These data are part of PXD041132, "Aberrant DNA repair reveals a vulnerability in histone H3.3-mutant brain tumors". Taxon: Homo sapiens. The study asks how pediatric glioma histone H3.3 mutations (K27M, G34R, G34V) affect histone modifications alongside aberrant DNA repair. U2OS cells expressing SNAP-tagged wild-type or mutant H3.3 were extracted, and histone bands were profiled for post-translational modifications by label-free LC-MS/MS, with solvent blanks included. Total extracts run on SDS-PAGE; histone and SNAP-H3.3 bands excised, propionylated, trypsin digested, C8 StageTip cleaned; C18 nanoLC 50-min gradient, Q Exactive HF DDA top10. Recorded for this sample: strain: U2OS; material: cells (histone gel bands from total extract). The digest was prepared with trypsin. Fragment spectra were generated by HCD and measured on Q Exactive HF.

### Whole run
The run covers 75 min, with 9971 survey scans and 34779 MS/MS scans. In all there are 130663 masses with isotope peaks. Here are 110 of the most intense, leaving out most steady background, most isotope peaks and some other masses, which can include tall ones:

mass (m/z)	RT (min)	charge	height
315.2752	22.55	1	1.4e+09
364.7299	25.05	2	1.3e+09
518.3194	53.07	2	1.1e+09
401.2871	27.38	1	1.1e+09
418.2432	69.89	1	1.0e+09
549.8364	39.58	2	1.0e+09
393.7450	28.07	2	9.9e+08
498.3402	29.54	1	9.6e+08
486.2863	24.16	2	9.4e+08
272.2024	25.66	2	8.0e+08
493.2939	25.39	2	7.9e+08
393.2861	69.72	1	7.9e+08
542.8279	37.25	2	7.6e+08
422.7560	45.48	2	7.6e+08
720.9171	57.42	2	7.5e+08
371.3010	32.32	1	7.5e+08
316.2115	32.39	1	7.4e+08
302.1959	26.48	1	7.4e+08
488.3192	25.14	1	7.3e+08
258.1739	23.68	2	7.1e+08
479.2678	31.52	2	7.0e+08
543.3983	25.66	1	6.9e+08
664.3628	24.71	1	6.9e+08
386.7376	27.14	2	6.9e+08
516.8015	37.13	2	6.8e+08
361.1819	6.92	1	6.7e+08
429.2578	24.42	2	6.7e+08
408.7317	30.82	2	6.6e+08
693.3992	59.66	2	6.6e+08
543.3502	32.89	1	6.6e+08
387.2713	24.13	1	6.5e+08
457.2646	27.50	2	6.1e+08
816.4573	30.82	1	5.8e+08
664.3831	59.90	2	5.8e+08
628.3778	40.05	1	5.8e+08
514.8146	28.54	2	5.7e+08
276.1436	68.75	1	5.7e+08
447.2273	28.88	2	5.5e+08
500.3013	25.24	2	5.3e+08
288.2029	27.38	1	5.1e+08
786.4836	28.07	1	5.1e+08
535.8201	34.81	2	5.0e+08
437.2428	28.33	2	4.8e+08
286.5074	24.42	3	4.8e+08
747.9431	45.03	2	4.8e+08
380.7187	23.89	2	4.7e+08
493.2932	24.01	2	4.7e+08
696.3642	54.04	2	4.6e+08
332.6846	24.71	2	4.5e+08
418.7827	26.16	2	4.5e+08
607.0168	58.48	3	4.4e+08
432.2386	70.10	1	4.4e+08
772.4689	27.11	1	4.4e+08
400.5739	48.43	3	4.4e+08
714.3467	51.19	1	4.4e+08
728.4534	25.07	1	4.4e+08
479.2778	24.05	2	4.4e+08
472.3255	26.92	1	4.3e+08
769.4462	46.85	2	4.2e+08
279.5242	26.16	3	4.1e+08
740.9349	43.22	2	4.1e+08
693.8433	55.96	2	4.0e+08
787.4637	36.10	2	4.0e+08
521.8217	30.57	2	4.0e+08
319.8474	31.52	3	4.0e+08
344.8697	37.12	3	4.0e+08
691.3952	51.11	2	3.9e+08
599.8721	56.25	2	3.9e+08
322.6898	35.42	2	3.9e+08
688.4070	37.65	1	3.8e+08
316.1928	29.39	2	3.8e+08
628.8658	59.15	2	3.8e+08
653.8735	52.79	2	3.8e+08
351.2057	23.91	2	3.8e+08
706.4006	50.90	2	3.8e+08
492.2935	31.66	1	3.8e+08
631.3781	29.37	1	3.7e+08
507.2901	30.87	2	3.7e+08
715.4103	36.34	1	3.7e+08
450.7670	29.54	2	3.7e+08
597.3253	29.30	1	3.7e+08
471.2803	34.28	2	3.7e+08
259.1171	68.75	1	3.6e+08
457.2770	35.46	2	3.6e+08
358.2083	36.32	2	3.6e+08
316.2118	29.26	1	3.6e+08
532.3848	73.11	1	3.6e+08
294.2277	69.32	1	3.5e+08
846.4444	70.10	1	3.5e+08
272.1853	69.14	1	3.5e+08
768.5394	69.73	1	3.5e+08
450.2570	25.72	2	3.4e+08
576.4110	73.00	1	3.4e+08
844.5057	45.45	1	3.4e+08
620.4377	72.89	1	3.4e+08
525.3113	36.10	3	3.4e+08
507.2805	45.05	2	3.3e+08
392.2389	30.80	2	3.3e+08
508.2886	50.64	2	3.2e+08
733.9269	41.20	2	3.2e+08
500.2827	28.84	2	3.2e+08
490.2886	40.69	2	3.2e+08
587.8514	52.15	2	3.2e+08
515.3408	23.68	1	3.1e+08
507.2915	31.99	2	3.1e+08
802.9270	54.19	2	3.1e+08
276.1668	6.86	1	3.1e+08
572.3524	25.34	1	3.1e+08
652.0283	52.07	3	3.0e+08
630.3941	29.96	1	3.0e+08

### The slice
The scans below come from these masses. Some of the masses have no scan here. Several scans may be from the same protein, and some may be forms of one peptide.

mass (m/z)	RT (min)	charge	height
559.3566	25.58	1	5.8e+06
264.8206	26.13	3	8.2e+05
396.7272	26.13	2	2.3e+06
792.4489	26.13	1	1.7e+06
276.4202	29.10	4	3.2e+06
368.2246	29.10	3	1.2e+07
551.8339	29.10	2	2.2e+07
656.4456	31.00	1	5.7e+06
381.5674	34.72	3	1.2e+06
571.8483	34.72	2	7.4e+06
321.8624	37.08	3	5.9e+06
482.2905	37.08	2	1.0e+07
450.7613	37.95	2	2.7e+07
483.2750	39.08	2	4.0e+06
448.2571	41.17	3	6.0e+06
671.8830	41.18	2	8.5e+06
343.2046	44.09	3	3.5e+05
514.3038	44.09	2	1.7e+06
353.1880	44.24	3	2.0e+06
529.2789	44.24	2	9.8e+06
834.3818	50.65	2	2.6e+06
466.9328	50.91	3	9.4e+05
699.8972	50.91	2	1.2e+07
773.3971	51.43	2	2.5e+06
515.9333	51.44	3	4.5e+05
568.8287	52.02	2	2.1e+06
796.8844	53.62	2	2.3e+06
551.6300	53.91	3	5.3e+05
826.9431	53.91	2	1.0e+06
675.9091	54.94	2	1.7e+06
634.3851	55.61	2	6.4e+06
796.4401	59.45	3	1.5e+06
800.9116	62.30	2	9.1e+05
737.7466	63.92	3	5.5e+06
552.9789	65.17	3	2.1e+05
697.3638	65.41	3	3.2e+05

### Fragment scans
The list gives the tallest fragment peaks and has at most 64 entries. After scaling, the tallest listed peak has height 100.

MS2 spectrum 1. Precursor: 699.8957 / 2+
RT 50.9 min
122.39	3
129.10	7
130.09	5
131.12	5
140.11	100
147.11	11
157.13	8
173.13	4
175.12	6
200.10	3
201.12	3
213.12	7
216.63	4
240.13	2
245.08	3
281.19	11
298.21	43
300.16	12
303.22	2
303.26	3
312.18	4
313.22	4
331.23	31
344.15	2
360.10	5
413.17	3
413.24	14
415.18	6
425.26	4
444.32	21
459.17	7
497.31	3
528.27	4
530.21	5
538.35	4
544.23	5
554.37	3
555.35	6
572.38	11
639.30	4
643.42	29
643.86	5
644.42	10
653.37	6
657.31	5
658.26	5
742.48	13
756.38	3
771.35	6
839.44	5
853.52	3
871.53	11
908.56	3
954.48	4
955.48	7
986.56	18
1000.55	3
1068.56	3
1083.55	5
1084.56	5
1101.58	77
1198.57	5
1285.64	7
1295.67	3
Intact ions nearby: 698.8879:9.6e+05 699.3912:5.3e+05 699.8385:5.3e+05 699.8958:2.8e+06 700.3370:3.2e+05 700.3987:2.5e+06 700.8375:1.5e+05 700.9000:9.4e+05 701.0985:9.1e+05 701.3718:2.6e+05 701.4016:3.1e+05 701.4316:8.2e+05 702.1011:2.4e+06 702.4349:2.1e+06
Matches:
#1 LK(prop)DDEVAQLK(prop)K | 90%
Source protein: L-lactate dehydrogenase B chain (LDHB, P07195)
Peak labels:
ion	m/z
y1-H2O	129.10
y1-NH3	130.09
y1	147.11
internal AQ	200.10
internal DE	245.08
b2-NH3	281.19
b2	298.21
internal K(prop)D	300.16
y2-H2O	313.22
y2	331.23
internal DEV	344.15
internal DDE	360.10
b3	413.24
internal K(prop)DD	415.18
y3	444.32
internal DDEV	459.17
internal AQLK(prop)	497.31
b4	528.27
internal K(prop)DDE	544.23
y4-H2O	554.37
y4-NH3	555.35
y4	572.38
b5-H2O	639.30
b5	657.31
y6	742.48
b6	756.38
y7-H2O	853.52
y7	871.53
b8	955.48
y8	986.56
b9	1068.56
y9-NH3	1084.56
y9	1101.58

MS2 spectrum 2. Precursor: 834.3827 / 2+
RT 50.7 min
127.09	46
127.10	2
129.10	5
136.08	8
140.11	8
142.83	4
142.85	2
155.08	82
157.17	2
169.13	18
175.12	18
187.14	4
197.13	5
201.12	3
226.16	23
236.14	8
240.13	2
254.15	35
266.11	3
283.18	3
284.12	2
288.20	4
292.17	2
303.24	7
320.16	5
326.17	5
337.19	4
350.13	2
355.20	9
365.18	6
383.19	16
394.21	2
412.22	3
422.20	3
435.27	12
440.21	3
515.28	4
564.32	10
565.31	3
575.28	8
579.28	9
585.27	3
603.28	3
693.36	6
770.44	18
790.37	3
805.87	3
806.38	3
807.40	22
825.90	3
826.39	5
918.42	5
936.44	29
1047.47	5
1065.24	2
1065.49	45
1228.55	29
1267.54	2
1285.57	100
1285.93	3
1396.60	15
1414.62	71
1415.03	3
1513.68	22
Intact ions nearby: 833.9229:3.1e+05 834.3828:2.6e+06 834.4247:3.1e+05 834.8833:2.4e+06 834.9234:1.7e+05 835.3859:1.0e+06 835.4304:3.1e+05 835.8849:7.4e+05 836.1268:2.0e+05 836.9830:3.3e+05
Matches:
#1 GPVEGYEENEEFLR | 99%
Source protein: Multifunctional methyltransferase subunit TRM112-like protein (TRMT112, Q9UI30)
Peak labels:
ion	m/z
a2	127.09
imm. Y	136.08
b2	155.08
internal PV-CO	169.13
y1	175.12
internal PV	197.13
a3	226.16
b3-H2O	236.14
b3	254.15
y2	288.20
internal PVE	326.17
internal EGY	350.13
a4	355.20
b4-H2O	365.18
b4	383.19
a5	412.22
b5-H2O	422.20
y3	435.27
b5	440.21
y4	564.32
a6	575.28
b6-H2O	585.27
b6	603.28
y5	693.36
y13^2	805.87
y6	807.40
y7	936.44
y8	1065.49
y9	1228.55
y10	1285.57
y11-H2O	1396.60
y11	1414.62
y12	1513.68

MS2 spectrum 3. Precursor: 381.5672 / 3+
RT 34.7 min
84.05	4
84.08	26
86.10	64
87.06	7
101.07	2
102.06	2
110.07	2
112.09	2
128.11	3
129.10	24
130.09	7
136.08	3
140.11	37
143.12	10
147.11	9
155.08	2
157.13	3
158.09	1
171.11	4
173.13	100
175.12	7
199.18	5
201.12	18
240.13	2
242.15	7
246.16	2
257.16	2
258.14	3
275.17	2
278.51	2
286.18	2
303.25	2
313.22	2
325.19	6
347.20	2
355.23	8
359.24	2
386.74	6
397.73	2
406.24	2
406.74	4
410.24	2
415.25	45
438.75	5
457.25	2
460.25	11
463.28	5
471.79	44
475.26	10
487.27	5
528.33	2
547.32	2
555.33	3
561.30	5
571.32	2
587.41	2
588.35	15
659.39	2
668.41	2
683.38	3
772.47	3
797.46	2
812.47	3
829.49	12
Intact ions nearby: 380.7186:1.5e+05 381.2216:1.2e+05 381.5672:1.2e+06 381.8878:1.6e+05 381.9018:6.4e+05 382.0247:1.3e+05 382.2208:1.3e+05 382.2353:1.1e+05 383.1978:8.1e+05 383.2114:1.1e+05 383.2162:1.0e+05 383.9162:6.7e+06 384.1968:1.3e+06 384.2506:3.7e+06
Matches:
#1 SLIGK(prop)KGQQK | 90%
Source protein: Histone H2A.Z (H2AZ1, P0C0S5) (or a close relative)
Peak labels:
ion	m/z
imm. Q-NH3	84.05
imm. K-NH3	84.08
imm. L/I	86.10
imm. Q	101.07
y1-H2O	129.10
y1-NH3	130.09
internal IG-CO	143.12
y1	147.11
internal IG	171.11
a2	173.13
b2	201.12
internal GK(prop)	242.15
y2-H2O	257.16
y2-NH3	258.14
y2	275.17
internal K(prop)K	313.22
internal IGK(prop)	355.23
y6^2	386.74
y7-NH3^2	406.74
y7^2	415.25
y4	460.25
y8-NH3^2	463.28
y8^2	471.79
y9^2	528.33
y5-NH3	571.32
y5	588.35
y6	772.47
y7-NH3	812.47
y7	829.49

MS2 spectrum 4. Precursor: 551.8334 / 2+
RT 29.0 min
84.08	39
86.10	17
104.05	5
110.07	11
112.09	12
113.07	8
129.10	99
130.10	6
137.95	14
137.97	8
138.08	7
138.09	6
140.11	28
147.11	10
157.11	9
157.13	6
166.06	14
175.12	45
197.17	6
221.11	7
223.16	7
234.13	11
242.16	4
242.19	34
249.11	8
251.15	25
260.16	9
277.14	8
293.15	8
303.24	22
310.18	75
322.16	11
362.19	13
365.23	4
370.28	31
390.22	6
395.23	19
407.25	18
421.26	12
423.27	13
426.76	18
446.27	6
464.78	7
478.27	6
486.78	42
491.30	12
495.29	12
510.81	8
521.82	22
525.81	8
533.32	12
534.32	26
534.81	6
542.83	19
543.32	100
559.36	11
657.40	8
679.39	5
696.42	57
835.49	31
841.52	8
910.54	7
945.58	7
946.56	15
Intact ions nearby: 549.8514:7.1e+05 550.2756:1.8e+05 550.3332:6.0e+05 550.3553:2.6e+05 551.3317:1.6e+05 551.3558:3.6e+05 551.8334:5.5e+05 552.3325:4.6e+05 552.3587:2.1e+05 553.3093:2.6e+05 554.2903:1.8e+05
Matches:
#1 IHRHLK(prop)SR | 90%
Source protein: Histone H2A.Z (H2AZ1, P0C0S5)
Peak labels:
ion	m/z
imm. L/I	86.10
imm. H	110.07
imm. R-NH3	112.09
y1-H2O	157.11
y1	175.12
a2	223.16
b2	251.15
b3-NH3	390.22
b3	407.25
b6^2	421.26
y6^2	426.76
y3	446.27
b7^2	464.78
y7-NH3^2	486.78
y7^2	495.29
prec-H2O^2	542.83
prec-NH3^2	543.32
y4	559.36
b5	657.40
y5-NH3	679.39
y5	696.42
y6-NH3	835.49
b6	841.52
b7-H2O	910.54

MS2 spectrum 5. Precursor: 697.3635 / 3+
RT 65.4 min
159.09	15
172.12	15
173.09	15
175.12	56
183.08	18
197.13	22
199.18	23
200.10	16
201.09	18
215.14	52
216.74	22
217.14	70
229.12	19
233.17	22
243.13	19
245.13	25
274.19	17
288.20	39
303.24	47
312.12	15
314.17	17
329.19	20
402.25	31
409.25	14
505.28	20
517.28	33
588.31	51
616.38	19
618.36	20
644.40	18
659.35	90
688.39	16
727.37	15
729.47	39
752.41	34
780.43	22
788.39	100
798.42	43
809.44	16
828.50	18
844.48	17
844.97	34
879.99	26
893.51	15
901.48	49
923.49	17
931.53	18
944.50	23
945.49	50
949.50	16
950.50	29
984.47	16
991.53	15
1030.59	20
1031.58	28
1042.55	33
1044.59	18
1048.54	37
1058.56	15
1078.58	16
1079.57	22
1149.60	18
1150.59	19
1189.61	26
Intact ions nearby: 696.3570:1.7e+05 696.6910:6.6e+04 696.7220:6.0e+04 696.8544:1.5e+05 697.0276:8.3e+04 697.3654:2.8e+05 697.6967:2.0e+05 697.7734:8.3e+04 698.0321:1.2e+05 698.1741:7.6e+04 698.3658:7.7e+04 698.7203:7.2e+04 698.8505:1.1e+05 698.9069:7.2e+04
Matches:
#1 MIPKVEWSAFLEAADNLR | 99%
Source protein: Multifunctional methyltransferase subunit TRM112-like protein (TRMT112, Q9UI30)
Peak labels:
ion	m/z
imm. W	159.09
y1	175.12
a2	217.14
b2	245.13
y2	288.20
internal LEA	314.17
y3	402.25
y4	517.28
y5	588.31
y6	659.35
y7	788.39
y8	901.48
y16^2	923.49
b17-H2O^2	949.50
b9	1042.55
y9	1048.54
b10	1189.61

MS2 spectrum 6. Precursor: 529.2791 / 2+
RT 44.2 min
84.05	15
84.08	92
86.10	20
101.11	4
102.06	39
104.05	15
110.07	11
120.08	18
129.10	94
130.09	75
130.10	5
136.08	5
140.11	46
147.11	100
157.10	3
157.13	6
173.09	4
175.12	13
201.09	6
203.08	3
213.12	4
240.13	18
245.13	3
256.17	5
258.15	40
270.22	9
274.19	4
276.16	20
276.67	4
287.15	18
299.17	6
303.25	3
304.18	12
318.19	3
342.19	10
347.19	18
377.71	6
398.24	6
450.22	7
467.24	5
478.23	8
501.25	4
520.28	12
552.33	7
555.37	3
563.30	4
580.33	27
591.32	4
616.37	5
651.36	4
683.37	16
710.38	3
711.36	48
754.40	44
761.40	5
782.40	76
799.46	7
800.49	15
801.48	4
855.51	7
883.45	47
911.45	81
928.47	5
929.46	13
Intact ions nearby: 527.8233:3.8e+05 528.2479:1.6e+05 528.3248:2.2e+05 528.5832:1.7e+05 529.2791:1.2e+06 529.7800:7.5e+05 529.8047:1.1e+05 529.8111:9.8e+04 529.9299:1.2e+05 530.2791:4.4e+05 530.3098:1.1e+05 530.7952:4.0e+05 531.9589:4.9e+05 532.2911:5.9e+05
Matches:
#1 FRYLMAEK | 99%
Source protein: L-lactate dehydrogenase B chain (LDHB, P07195)
Peak labels:
ion	m/z
imm. E-H2O	84.05
imm. K-NH3	84.08
imm. L/I	86.10
imm. K	101.11
imm. E	102.06
imm. M	104.05
imm. F	120.08
y1-H2O	129.10
y1-NH3	130.09
imm. Y	136.08
y1	147.11
internal AE-CO	173.09
internal AE	201.09
internal MA	203.08
internal LM	245.13
y2-H2O	258.15
y2	276.16
b2-NH3	287.15
b2	304.18
y3	347.19
b3-NH3	450.22
b3	467.24
y4	478.23
prec-H2O^2	520.28
a4	552.33
b4-NH3	563.30
b4	580.33
y5	591.32
a5	683.37
b5	711.36
a6	754.40
b6	782.40
a7	883.45
b7	911.45

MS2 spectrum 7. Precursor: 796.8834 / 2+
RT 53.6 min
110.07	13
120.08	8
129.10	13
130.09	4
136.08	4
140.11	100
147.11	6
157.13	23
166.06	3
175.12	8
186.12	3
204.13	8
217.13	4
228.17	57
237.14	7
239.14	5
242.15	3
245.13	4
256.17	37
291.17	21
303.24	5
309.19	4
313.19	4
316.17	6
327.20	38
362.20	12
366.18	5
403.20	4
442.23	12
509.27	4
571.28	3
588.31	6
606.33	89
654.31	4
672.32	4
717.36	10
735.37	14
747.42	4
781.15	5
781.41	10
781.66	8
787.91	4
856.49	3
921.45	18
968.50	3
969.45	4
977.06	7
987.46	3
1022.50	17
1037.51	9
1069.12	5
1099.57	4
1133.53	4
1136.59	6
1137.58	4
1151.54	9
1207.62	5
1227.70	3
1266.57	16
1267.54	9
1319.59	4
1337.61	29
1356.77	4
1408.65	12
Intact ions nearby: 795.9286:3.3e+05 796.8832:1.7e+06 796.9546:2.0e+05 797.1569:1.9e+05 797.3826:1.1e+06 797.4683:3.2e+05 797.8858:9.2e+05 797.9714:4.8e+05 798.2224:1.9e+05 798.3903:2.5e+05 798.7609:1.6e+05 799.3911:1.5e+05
Matches:
#1 K(prop)AADETWEPFASGK | 90%
Source protein: Transthyretin (TTR, O46375, Bos taurus), a common contaminant
Peak labels:
ion	m/z
imm. F	120.08
y1-H2O	129.10
y1-NH3	130.09
y1	147.11
a1	157.13
y2-H2O	186.12
y2	204.13
a2	228.17
b2-NH3	239.14
internal PF	245.13
b2	256.17
y3	291.17
b3-H2O	309.19
internal PFA	316.17
b3	327.20
y4	362.20
internal PFAS	403.20
b4	442.23
y5	509.27
b5	571.28
y6-H2O	588.31
y6	606.33
b6-H2O	654.31
b6	672.32
y7-H2O	717.36
y7	735.37
y8	921.45
y9	1022.50
y10-H2O	1133.53
y10	1151.54
y11	1266.57
y12-H2O	1319.59
y12	1337.61
y13	1408.65

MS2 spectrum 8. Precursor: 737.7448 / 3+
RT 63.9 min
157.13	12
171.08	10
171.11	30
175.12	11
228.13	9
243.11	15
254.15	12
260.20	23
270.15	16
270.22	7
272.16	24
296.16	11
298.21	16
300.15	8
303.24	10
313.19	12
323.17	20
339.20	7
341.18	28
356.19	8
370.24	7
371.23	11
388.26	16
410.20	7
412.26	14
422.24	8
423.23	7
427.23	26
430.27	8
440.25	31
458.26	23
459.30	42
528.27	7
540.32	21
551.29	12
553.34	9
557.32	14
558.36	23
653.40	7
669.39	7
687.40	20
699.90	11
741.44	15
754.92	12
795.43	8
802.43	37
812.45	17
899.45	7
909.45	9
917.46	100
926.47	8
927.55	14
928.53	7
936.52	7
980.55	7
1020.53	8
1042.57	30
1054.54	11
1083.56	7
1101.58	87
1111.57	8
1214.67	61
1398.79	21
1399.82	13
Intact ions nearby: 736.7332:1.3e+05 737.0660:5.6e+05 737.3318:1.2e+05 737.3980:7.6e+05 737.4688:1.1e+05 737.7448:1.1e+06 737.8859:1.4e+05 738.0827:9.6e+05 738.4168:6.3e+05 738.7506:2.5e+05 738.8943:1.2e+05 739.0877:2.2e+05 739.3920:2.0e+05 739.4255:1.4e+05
Matches:
#1 GLTSVINQK(prop)LK(prop)DDEVAQLK | 90%
Source protein: L-lactate dehydrogenase B chain (LDHB, P07195)
Peak labels:
ion	m/z
b2	171.11
internal IN	228.13
internal NQ	243.11
b3-H2O	254.15
y2	260.20
internal K(prop)L-CO	270.22
b3	272.16
internal K(prop)L	298.21
internal K(prop)D	300.15
internal QK(prop)	313.19
b4-H2O	341.18
internal INQ	356.19
y3-H2O	370.24
y3-NH3	371.23
y3	388.26
internal VAQL	412.26
internal NQK(prop)	427.23
a5	430.27
b5-H2O	440.25
b5	458.26
y4	459.30
internal INQK(prop)	540.32
y9^2	551.29
b6-H2O	553.34
y5	558.36
y6-H2O	669.39
y6	687.40
y11^2	699.90
y12-H2O^2	754.92
b8-H2O	795.43
y7	802.43
y8-H2O	899.45
y8	917.46
b9-NH3	980.55
y9-H2O	1083.56
y9	1101.58
y10	1214.67
y11	1398.79

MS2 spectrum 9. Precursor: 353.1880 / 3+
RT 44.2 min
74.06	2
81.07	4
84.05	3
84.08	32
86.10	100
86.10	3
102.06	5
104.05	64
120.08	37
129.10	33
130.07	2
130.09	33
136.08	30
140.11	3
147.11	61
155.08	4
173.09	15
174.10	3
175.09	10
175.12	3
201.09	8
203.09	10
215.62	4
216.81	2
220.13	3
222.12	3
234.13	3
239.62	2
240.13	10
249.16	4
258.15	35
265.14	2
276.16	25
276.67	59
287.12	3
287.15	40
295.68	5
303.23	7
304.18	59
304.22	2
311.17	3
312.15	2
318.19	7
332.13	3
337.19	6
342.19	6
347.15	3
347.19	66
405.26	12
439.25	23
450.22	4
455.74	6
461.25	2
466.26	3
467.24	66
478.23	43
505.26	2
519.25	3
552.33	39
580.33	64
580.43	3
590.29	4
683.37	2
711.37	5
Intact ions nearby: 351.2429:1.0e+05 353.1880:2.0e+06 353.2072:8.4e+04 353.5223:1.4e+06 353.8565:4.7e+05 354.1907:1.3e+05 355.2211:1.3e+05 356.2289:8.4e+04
Same neutral mass as scan 6, in a different charge state and at about the same time. Recurring here: scan 6's b2, b3, b4, b5, y1, y2, y3 and y4.
Matches:
#1 FRYLMAEK | 99%
Source protein: L-lactate dehydrogenase B chain (LDHB, P07195)
Peak labels:
ion	m/z
y1^2	74.06
imm. E-H2O	84.05
imm. K-NH3	84.08
imm. L/I	86.10
imm. E	102.06
imm. M	104.05
imm. F	120.08
y1-H2O	129.10
y2-NH3^2	130.07
y1-NH3	130.09
imm. Y	136.08
y1	147.11
internal AE-CO	173.09
y3^2	174.10
internal MA-CO	175.09
internal AE	201.09
internal MA	203.09
b3^2	234.13
y4^2	239.62
y2-H2O	258.15
y2	276.16
b2-NH3	287.15
b2	304.18
internal MAE	332.13
y3	347.19
a3	439.25
b3-NH3	450.22
y7^2	455.74
b3	467.24
y4	478.23
a4	552.33
b4	580.33
a5	683.37
b5	711.37

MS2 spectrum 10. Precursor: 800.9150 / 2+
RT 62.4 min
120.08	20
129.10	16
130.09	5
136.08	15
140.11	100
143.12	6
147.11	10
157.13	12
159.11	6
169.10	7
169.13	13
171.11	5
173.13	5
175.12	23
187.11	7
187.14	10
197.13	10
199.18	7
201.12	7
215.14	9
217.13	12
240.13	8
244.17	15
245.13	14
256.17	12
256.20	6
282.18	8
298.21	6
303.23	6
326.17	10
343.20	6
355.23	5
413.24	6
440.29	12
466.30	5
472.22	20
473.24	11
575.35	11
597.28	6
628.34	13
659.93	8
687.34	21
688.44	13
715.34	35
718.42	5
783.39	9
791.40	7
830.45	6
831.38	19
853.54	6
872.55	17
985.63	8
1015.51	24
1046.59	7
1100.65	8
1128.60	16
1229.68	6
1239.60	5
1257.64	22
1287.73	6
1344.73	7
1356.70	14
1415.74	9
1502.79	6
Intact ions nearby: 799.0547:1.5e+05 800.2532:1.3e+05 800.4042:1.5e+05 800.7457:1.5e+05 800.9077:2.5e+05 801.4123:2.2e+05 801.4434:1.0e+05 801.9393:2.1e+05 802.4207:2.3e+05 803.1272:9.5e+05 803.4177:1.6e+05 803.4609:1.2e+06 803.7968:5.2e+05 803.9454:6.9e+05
Matches:
#1 FPVEIK(prop)SFYMQR | 90%
Source protein: Asparagine--tRNA ligase, cytoplasmic (NARS1, O43776)
Peak labels:
ion	m/z
imm. F	120.08
imm. Y	136.08
y1	175.12
a2	217.13
b2	245.13
internal PVE	326.17
b4	473.24
y4	597.28
y6	831.38
y7	1015.51
y8	1128.60
y9-H2O	1239.60
y9	1257.64
y10	1356.70

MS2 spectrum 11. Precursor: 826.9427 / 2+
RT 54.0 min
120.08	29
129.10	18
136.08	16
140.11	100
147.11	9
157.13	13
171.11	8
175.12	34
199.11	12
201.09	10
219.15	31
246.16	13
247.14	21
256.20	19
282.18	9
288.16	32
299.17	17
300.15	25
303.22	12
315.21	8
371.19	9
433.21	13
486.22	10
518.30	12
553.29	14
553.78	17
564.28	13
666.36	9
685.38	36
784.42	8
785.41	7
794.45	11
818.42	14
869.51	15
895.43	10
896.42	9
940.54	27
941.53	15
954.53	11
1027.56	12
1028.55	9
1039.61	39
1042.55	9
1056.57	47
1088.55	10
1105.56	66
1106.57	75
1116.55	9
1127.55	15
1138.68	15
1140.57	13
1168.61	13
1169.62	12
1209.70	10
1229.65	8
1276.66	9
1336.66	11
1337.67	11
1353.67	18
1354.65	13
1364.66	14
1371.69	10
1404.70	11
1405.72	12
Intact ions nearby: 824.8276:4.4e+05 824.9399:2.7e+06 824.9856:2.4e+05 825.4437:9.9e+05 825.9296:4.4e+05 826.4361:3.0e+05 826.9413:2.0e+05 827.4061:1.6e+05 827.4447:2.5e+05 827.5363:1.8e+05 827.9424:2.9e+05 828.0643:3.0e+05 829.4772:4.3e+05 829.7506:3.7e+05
Matches:
#1 AEAGDAVVAK(prop)PGVWAR | 90%
Source protein: Mitochondrial import inner membrane translocase subunit Tim29 (TIMM29, Q9BSF4)
Peak labels:
ion	m/z
y1	175.12
b2	201.09
y2	246.16
y6	685.38
prec-NH3^2	818.42
y7	869.51
y8	940.54
y9	1039.61
b12-NH3	1105.56
b12-NH3 iso1	1106.57
y10	1138.68
y11	1209.70

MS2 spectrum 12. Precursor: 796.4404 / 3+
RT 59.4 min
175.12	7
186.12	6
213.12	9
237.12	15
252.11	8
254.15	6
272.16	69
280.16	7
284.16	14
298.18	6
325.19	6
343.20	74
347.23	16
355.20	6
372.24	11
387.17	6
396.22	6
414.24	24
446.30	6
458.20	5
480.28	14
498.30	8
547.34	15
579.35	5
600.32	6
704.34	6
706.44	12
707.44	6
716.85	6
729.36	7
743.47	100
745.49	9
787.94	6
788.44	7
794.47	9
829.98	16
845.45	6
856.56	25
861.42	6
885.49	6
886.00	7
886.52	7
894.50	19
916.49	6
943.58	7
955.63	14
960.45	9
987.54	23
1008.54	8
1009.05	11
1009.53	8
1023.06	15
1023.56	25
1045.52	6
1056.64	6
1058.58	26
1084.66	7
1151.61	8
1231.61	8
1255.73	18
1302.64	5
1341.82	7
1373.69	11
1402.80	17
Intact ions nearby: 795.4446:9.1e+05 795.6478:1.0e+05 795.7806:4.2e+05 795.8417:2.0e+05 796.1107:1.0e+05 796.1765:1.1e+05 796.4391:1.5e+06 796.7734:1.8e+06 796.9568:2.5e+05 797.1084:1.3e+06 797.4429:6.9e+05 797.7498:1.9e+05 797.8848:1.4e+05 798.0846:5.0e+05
Matches:
#1 SK(prop)AAWEAGKFGNEVIPVTVTVK | 90%
Source protein: Acetyl-CoA acetyltransferase, mitochondrial (ACAT1, P24752)
Peak labels:
ion	m/z
internal GK	186.12
b2-H2O	254.15
b2	272.16
internal PVT-H2O	280.16
internal PVT	298.18
b3-H2O	325.19
b3	343.20
y3	347.23
y7^2	372.24
internal AWE	387.17
b4-H2O	396.22
b4	414.24
y4	446.30
internal AAWE	458.20
internal PVTVT	498.30
y5	547.34
b5	600.32
b13^2	716.85
b6	729.36
y7	743.47
y15^2	794.47
y16^2	829.98
y8	856.56
y17-H2O^2	885.49
y17-H2O^2 iso1	886.00
y17^2	894.50
y9	955.63
y18^2	987.54
y19^2	1023.06
y19^2 iso1	1023.56
y20^2	1058.58
y10	1084.66
y12	1255.73
y13	1402.80

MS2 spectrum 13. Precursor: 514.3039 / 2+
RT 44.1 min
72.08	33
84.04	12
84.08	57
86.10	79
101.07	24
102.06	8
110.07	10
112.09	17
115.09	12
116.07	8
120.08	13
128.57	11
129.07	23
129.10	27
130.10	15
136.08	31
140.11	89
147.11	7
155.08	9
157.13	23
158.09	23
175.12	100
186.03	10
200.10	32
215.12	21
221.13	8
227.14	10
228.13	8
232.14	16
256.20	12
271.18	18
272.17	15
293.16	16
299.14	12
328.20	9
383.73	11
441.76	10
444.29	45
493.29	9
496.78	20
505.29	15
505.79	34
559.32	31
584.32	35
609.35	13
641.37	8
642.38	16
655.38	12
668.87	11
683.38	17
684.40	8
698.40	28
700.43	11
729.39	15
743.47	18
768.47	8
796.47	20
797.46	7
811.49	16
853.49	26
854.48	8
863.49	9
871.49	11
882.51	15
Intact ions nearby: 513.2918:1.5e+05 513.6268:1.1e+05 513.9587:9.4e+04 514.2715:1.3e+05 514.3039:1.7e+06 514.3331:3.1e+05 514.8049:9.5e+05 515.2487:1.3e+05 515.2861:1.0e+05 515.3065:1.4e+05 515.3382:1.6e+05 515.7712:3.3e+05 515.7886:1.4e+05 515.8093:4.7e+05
Matches:
#1 GAALRDVLGR | 99%
Source protein: Chronophin (PDXP, Q96GD0)
Peak labels:
ion	m/z
imm. V	72.08
imm. L/I	86.10
a2	101.07
imm. R-NH3	112.09
b2	129.07
y1-NH3	158.09
y1	175.12
b3	200.10
y2-NH3	215.12
y2	232.14
y3-NH3	328.20
y8-NH3^2	441.76
y4	444.29
prec-NH3^2	505.79
y5	559.32
b6	584.32
b7	683.38
y6-NH3	698.40
a8	768.47
b8	796.47
b9	853.49

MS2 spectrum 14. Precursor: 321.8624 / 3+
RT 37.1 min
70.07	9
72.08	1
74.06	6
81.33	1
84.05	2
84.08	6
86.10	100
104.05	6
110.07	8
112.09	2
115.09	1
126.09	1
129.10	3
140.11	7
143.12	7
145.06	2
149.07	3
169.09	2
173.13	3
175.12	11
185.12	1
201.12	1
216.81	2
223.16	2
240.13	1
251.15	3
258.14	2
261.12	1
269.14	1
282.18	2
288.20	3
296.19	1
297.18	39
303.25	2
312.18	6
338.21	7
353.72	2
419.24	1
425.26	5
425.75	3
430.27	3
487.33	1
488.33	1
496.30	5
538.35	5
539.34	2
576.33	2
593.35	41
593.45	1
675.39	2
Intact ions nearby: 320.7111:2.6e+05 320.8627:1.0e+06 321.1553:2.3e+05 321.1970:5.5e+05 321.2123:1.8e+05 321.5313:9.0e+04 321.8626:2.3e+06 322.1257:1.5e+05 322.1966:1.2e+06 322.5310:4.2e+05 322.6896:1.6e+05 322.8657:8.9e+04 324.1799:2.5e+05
Matches:
#1 LSGLPK(prop)HR | 90%
Source protein: L-lactate dehydrogenase B chain (LDHB, P07195)
Peak labels:
ion	m/z
imm. P	70.07
imm. L/I	86.10
imm. H	110.07
imm. R-NH3	112.09
internal SG	145.06
a2	173.13
y1	175.12
b2	201.12
b3-H2O	240.13
b3	258.14
internal PK(prop)	282.18
y4^2	297.18
y2	312.18
y5^2	353.72
y7^2	425.75
y3	496.30
y4-NH3	576.33
y4	593.35

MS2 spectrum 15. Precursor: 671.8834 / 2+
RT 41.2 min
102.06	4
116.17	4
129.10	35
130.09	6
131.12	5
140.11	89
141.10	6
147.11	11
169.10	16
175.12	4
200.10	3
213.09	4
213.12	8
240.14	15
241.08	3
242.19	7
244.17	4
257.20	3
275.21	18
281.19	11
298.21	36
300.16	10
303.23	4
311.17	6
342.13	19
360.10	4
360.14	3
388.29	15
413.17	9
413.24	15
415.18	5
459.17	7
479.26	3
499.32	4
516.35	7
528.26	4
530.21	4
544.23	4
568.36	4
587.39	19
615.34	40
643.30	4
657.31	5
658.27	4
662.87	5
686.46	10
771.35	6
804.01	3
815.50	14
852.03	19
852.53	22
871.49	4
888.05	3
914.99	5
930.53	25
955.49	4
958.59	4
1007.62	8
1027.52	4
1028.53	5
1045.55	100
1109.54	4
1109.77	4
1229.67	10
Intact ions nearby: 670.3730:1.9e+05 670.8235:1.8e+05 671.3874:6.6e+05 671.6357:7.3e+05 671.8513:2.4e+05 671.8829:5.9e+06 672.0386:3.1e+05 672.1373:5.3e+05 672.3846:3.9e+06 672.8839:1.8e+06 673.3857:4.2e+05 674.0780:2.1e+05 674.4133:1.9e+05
Compared with scan 1, the neutral mass is about 56.02 Da lighter. Recurring here: that scan's b2, b3, b4, b5, b8 and y1. Shifted by that mass: that scan's y2 to 275.21, y3 to 388.29, y4 to 516.35, y6 to 686.46, y7 to 815.50.
Matches:
#1 LK(prop)DDEVAQLKK | 90%
Source protein: L-lactate dehydrogenase B chain (LDHB, P07195)
Peak labels:
ion	m/z
imm. E	102.06
y1-H2O	129.10
y1-NH3	130.09
y1	147.11
internal AQ	200.10
internal LK	242.19
y2-H2O	257.20
y2	275.21
b2-NH3	281.19
b2	298.21
internal K(prop)D	300.16
y3	388.29
b3	413.24
internal K(prop)DD	415.18
internal DDEV	459.17
y4-NH3	499.32
y4	516.35
b4	528.26
internal K(prop)DDE	544.23
y5	587.39
y10^2	615.34
b5	657.31
prec-H2O^2	662.87
y6	686.46
y7	815.50
y8	930.53
b8	955.49
y9-NH3	1028.53
y9	1045.55
y10	1229.67

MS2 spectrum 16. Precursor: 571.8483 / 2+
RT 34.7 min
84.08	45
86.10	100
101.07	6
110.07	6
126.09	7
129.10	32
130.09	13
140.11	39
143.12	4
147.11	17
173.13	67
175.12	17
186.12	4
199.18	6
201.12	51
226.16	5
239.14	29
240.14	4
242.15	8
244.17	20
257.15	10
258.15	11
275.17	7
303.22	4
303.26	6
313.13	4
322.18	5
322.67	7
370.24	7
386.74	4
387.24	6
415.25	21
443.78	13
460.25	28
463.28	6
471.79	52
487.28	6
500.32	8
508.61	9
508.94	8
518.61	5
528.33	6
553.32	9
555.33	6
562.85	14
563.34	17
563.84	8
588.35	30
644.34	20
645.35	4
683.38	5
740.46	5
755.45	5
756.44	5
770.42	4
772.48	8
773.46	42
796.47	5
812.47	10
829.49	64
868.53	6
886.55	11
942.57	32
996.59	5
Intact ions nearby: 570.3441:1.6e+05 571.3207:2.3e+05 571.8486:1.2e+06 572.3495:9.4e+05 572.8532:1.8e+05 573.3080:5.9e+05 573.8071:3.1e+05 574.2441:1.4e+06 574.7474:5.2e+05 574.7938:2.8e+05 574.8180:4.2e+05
The same neutral mass as scan 3, at another charge and at about the same time. Recurring here: that scan's y2, y4, y5, y6^2, y7, y7^2, y8^2 and y9^2.
Matches:
#1 SLIGK(prop)KGQQK | 85%
Source protein: Histone H2A.Z (H2AZ1, P0C0S5) (or a close relative)
Peak labels:
ion	m/z
imm. K-NH3	84.08
imm. L/I	86.10
imm. Q	101.07
y1-H2O	129.10
y1-NH3	130.09
y1	147.11
a2	173.13
internal KG	186.12
b2	201.12
internal GK(prop)	242.15
y2-NH3	258.15
y2	275.17
y6^2	386.74
y7^2	415.25
y4	460.25
y8-NH3^2	463.28
y8^2	471.79
y9^2	528.33
prec-H2O^2	562.85
y5	588.35
y6-NH3	755.45
y7	829.49
b8	868.53
y8	942.57
b9	996.59

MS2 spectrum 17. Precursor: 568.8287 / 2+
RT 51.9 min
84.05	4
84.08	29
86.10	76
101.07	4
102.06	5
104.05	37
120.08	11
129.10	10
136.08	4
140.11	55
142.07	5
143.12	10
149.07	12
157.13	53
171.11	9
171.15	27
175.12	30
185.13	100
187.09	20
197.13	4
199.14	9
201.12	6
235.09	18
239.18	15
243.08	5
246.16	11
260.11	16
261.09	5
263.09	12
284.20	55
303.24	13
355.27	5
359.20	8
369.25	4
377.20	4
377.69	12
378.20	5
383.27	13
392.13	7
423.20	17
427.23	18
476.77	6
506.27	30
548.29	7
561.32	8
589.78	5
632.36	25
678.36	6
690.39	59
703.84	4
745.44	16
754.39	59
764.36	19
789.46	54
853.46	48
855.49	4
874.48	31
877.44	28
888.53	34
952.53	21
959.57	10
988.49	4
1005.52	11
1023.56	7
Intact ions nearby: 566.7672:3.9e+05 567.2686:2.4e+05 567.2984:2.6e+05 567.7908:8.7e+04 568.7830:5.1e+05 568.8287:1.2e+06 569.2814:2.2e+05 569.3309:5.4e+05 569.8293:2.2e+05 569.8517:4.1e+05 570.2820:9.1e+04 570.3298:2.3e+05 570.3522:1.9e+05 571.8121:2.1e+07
Matches:
#1 LAVVK(prop)FTM(ox)R | 85%
Source protein: Thioredoxin-like protein 1 (TXNL1, O43396)
Peak labels:
ion	m/z
imm. L/I	86.10
imm. M	104.05
imm. F	120.08
internal AV-CO	143.12
a2	157.13
internal AV	171.11
internal VV-CO	171.15
y1	175.12
b2	185.13
internal VV	199.14
b3	284.20
a4	355.27
y3-CH4SO	359.20
b4	383.27
y3	423.20
y6^2	427.23
y7^2	476.77
y4-CH4SO	506.27
y5-CH4SO	690.39
y5	754.39
y6-CH4SO	789.46
y6	853.46
y7-CH4SO	888.53
y7	952.53
y8-CH4SO	959.57
y8	1023.56

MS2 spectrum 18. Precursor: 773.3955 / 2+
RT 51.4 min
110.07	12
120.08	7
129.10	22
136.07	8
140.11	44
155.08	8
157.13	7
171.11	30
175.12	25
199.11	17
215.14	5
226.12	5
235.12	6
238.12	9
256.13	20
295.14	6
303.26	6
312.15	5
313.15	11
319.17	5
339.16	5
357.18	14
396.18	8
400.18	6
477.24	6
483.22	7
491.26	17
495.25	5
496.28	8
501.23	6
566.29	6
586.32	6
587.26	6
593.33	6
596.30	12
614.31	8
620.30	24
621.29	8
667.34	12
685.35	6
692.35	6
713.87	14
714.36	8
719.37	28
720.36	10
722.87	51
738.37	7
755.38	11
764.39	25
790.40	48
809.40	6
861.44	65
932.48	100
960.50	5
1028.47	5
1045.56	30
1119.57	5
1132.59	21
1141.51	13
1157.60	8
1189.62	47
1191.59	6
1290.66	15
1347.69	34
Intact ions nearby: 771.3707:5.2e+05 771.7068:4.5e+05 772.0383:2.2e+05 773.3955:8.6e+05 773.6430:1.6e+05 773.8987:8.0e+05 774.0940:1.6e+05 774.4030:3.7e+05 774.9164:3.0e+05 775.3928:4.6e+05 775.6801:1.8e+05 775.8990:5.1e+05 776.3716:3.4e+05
Matches:
#1 TPGTGSLAAAVETASGR | 99%
Source protein: Chronophin (PDXP, Q96GD0)
Peak labels:
ion	m/z
internal PG	155.08
a2	171.11
y1	175.12
b2	199.11
b3-H2O	238.12
b3	256.13
internal PGTG	313.15
y3	319.17
b4-H2O	339.16
b4	357.18
b5-H2O	396.18
internal PGTGS	400.18
b6-H2O	483.22
y5	491.26
b6	501.23
y13-H2O^2	586.32
b7-H2O	596.30
b7	614.31
y6	620.30
b8-H2O	667.34
b8	685.35
y16-H2O^2	713.87
y16-NH3^2	714.36
y7	719.37
y16^2	722.87
prec-H2O^2	764.39
y8	790.40
y9	861.44
y10	932.48
y11	1045.56
y12	1132.59
y13	1189.62
y14	1290.66
y15	1347.69

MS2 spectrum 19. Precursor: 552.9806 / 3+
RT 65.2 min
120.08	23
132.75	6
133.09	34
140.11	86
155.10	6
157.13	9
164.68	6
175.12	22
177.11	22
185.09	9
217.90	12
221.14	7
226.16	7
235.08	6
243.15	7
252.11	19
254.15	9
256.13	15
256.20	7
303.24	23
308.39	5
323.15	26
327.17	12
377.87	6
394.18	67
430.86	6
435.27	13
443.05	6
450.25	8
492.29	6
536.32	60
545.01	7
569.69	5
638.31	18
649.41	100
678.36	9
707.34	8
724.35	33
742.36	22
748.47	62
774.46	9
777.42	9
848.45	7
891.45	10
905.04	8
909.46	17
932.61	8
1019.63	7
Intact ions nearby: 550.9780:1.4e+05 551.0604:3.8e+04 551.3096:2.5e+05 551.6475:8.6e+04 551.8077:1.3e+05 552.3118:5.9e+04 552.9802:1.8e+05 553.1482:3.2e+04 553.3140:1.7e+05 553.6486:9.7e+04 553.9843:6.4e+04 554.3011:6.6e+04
Matches:
#1 NHAAPFSK(prop)VLTFLR | 90%
Source protein: Heat shock protein 105 kDa (HSPH1, Q92598)
Peak labels:
ion	m/z
imm. F	120.08
y1	175.12
b2-NH3	235.08
b2	252.11
b3	323.15
b4	394.18
y3	435.27
y4	536.32
b6	638.31
y5	649.41
b7-H2O	707.34
y6	748.47
b8-H2O	891.45
b8	909.46
y8	1019.63

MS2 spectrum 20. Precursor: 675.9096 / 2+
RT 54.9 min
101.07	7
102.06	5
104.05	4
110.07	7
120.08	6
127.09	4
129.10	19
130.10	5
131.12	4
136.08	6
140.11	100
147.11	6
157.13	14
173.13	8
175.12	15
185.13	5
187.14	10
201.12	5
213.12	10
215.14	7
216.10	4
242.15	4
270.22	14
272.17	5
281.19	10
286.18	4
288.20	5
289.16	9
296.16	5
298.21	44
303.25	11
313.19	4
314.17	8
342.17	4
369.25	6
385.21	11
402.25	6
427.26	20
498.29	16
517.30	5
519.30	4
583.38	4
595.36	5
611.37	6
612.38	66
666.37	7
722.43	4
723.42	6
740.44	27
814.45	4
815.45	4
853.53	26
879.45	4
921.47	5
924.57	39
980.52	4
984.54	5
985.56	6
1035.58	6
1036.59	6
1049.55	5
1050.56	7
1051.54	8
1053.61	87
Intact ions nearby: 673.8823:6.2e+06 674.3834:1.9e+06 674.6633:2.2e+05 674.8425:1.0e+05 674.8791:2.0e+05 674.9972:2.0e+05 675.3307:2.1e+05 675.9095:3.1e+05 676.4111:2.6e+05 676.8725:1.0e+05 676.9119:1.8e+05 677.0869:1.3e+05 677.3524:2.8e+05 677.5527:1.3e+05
Matches:
#1 LK(prop)EALQPLINR | 90%
Source protein: Dedicator of cytokinesis protein 7 (DOCK7, Q96N67)
Peak labels:
ion	m/z
imm. Q	101.07
imm. E	102.06
internal AL-CO	157.13
y1	175.12
internal AL	185.13
internal LQ	242.15
a2	270.22
b2-NH3	281.19
internal K(prop)E-CO	286.18
y2	289.16
internal K(prop)E-H2O	296.16
b2	298.21
internal ALQ	313.19
internal K(prop)E	314.17
internal K(prop)EA	385.21
y3	402.25
b3	427.26
b4	498.29
a5	583.38
y5-NH3	595.36
b5	611.37
y5	612.38
y6-NH3	723.42
y6	740.44
y7	853.53
y8	924.57
y9-NH3	1036.59
y9	1053.61

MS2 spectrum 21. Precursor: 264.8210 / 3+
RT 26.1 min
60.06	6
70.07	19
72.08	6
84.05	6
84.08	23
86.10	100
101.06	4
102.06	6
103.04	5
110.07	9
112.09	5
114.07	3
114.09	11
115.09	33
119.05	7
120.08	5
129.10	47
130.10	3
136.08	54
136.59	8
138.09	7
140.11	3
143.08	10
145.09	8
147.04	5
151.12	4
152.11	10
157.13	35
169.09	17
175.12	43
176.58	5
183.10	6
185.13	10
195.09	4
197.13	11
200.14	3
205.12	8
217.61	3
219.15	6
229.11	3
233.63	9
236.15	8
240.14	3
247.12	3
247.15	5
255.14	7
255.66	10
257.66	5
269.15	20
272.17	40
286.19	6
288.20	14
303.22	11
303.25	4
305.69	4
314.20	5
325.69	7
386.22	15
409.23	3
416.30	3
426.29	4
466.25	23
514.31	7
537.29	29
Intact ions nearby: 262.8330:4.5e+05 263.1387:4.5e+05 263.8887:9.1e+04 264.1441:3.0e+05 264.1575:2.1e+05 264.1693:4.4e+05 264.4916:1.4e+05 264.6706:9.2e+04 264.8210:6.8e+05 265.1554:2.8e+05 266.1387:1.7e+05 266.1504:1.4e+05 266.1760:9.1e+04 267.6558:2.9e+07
Matches:
#1 AALAGHPR | 99%
Source protein: Platelet-activating factor acetylhydrolase IB subunit alpha1 (PAFAH1B3, Q15102)
Peak labels:
ion	m/z
imm. P	70.07
imm. L/I	86.10
imm. H	110.07
imm. R-NH3	112.09
a2	115.09
y2^2	136.59
b2	143.08
internal AL-CO	157.13
y1	175.12
internal AL	185.13
internal GH	195.09
y3^2	205.12
y4^2	233.63
y2-NH3	255.14
y5^2	269.15
y2	272.17
y6^2	325.69
y3	409.23
y4	466.25
y5	537.29

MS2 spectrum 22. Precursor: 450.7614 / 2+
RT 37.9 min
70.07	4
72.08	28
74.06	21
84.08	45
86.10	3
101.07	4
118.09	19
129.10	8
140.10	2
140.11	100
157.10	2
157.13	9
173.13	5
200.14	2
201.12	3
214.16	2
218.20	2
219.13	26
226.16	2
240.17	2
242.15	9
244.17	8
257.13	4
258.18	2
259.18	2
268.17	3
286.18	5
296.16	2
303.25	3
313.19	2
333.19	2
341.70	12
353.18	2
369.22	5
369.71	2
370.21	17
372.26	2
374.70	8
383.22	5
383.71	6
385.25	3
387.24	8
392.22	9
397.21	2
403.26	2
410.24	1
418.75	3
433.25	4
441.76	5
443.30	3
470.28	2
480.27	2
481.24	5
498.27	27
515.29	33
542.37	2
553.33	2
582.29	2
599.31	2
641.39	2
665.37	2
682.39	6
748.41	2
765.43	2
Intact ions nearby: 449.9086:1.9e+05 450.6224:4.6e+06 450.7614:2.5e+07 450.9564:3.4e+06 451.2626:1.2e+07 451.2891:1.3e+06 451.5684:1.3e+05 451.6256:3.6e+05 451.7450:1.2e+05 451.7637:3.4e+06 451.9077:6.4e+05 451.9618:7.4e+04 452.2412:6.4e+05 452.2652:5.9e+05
Matches:
#1 K(prop)GQQK(prop)TV | 40%
#2 (prop)-KGQQK(prop)TV | 25%
These differ only in where the modification sits.
Source protein: Histone H2A.Z (H2AZ1, P0C0S5), if the peptide is right
Peak labels for the first candidate:
ion	m/z
imm. V	72.08
imm. T	74.06
imm. Q	101.07
y1	118.09
a1	157.13
y2-H2O	201.12
a2	214.16
y2	219.13
b2	242.15
b5-NH3^2	333.19
b5^2	341.70
b3-NH3	353.18
b3	370.21
b6-H2O^2	383.22
b6-NH3^2	383.71
y3-H2O	385.25
b6^2	392.22
y3	403.26
prec-H2O^2	441.76
b4-NH3	481.24
b4	498.27
b5-NH3	665.37
b5	682.39
b6-H2O	765.43

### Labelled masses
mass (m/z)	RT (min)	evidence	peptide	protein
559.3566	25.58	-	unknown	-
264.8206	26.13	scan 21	AALAGHPR	PAFAH1B3
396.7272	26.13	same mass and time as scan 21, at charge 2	AALAGHPR	PAFAH1B3
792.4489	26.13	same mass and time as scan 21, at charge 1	AALAGHPR	PAFAH1B3
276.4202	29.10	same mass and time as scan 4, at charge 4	IHRHLK(prop)SR	H2AZ1
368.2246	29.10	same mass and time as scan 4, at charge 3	IHRHLK(prop)SR	H2AZ1
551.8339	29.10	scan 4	IHRHLK(prop)SR	H2AZ1
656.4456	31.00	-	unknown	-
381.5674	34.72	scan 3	SLIGK(prop)KGQQK	H2AZ1 (or a close relative)
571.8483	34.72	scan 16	SLIGK(prop)KGQQK	H2AZ1 (or a close relative)
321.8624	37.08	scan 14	LSGLPK(prop)HR	LDHB
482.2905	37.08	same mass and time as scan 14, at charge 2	LSGLPK(prop)HR	LDHB
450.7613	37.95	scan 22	K(prop)GQQK(prop)TV (only a guess)	H2AZ1, if the peptide is right
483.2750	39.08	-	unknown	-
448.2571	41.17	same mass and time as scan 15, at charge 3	LK(prop)DDEVAQLKK	LDHB
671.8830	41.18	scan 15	LK(prop)DDEVAQLKK	LDHB
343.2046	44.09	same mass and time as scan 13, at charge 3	GAALRDVLGR	PDXP
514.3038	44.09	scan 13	GAALRDVLGR	PDXP
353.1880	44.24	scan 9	FRYLMAEK	LDHB
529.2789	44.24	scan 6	FRYLMAEK	LDHB
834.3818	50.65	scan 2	GPVEGYEENEEFLR	TRMT112
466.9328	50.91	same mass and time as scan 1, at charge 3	LK(prop)DDEVAQLK(prop)K	LDHB
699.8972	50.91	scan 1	LK(prop)DDEVAQLK(prop)K	LDHB
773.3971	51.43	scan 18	TPGTGSLAAAVETASGR	PDXP
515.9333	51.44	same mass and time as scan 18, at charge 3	TPGTGSLAAAVETASGR	PDXP
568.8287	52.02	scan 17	LAVVK(prop)FTM(ox)R	TXNL1
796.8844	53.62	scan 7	K(prop)AADETWEPFASGK	TTR of Bos taurus, a contaminant
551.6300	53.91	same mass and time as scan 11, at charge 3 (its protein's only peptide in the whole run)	AEAGDAVVAK(prop)PGVWAR	TIMM29 (rests on one peptide)
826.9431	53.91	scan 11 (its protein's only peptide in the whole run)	AEAGDAVVAK(prop)PGVWAR	TIMM29 (rests on one peptide)
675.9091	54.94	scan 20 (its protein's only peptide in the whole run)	LK(prop)EALQPLINR	DOCK7 (rests on one peptide)
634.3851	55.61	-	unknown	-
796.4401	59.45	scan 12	SK(prop)AAWEAGKFGNEVIPVTVTVK	ACAT1
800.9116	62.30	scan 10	FPVEIK(prop)SFYMQR	NARS1
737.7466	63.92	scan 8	GLTSVINQK(prop)LK(prop)DDEVAQLK	LDHB
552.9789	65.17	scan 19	NHAAPFSK(prop)VLTFLR	HSPH1
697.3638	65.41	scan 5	MIPKVEWSAFLEAADNLR	TRMT112

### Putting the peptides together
- Scans 1, 6, 8, 9, 14 and 15: 4 peptides of L-lactate dehydrogenase B chain (LDHB, P07195). These scans cover residues 151-158, 171-178 and 300-319 of its 334 residues.
- Scans 2 and 5: 2 peptides of Multifunctional methyltransferase subunit TRM112-like protein (TRMT112, Q9UI30). These scans cover residues 45-62 and 69-82 of its 125 residues.
- Scans 3, 4 and 16: 2 peptides of Histone H2A.Z (H2AZ1, P0C0S5). These scans cover residues 33-40 and 117-126 of its 128 residues. 1 of the peptides could also come from a close relative. Scan 22 may belong here too.
- Scans 13 and 18: 2 peptides of Chronophin (PDXP, Q96GD0). These scans cover residues 9-18 and 190-206 of its 296 residues.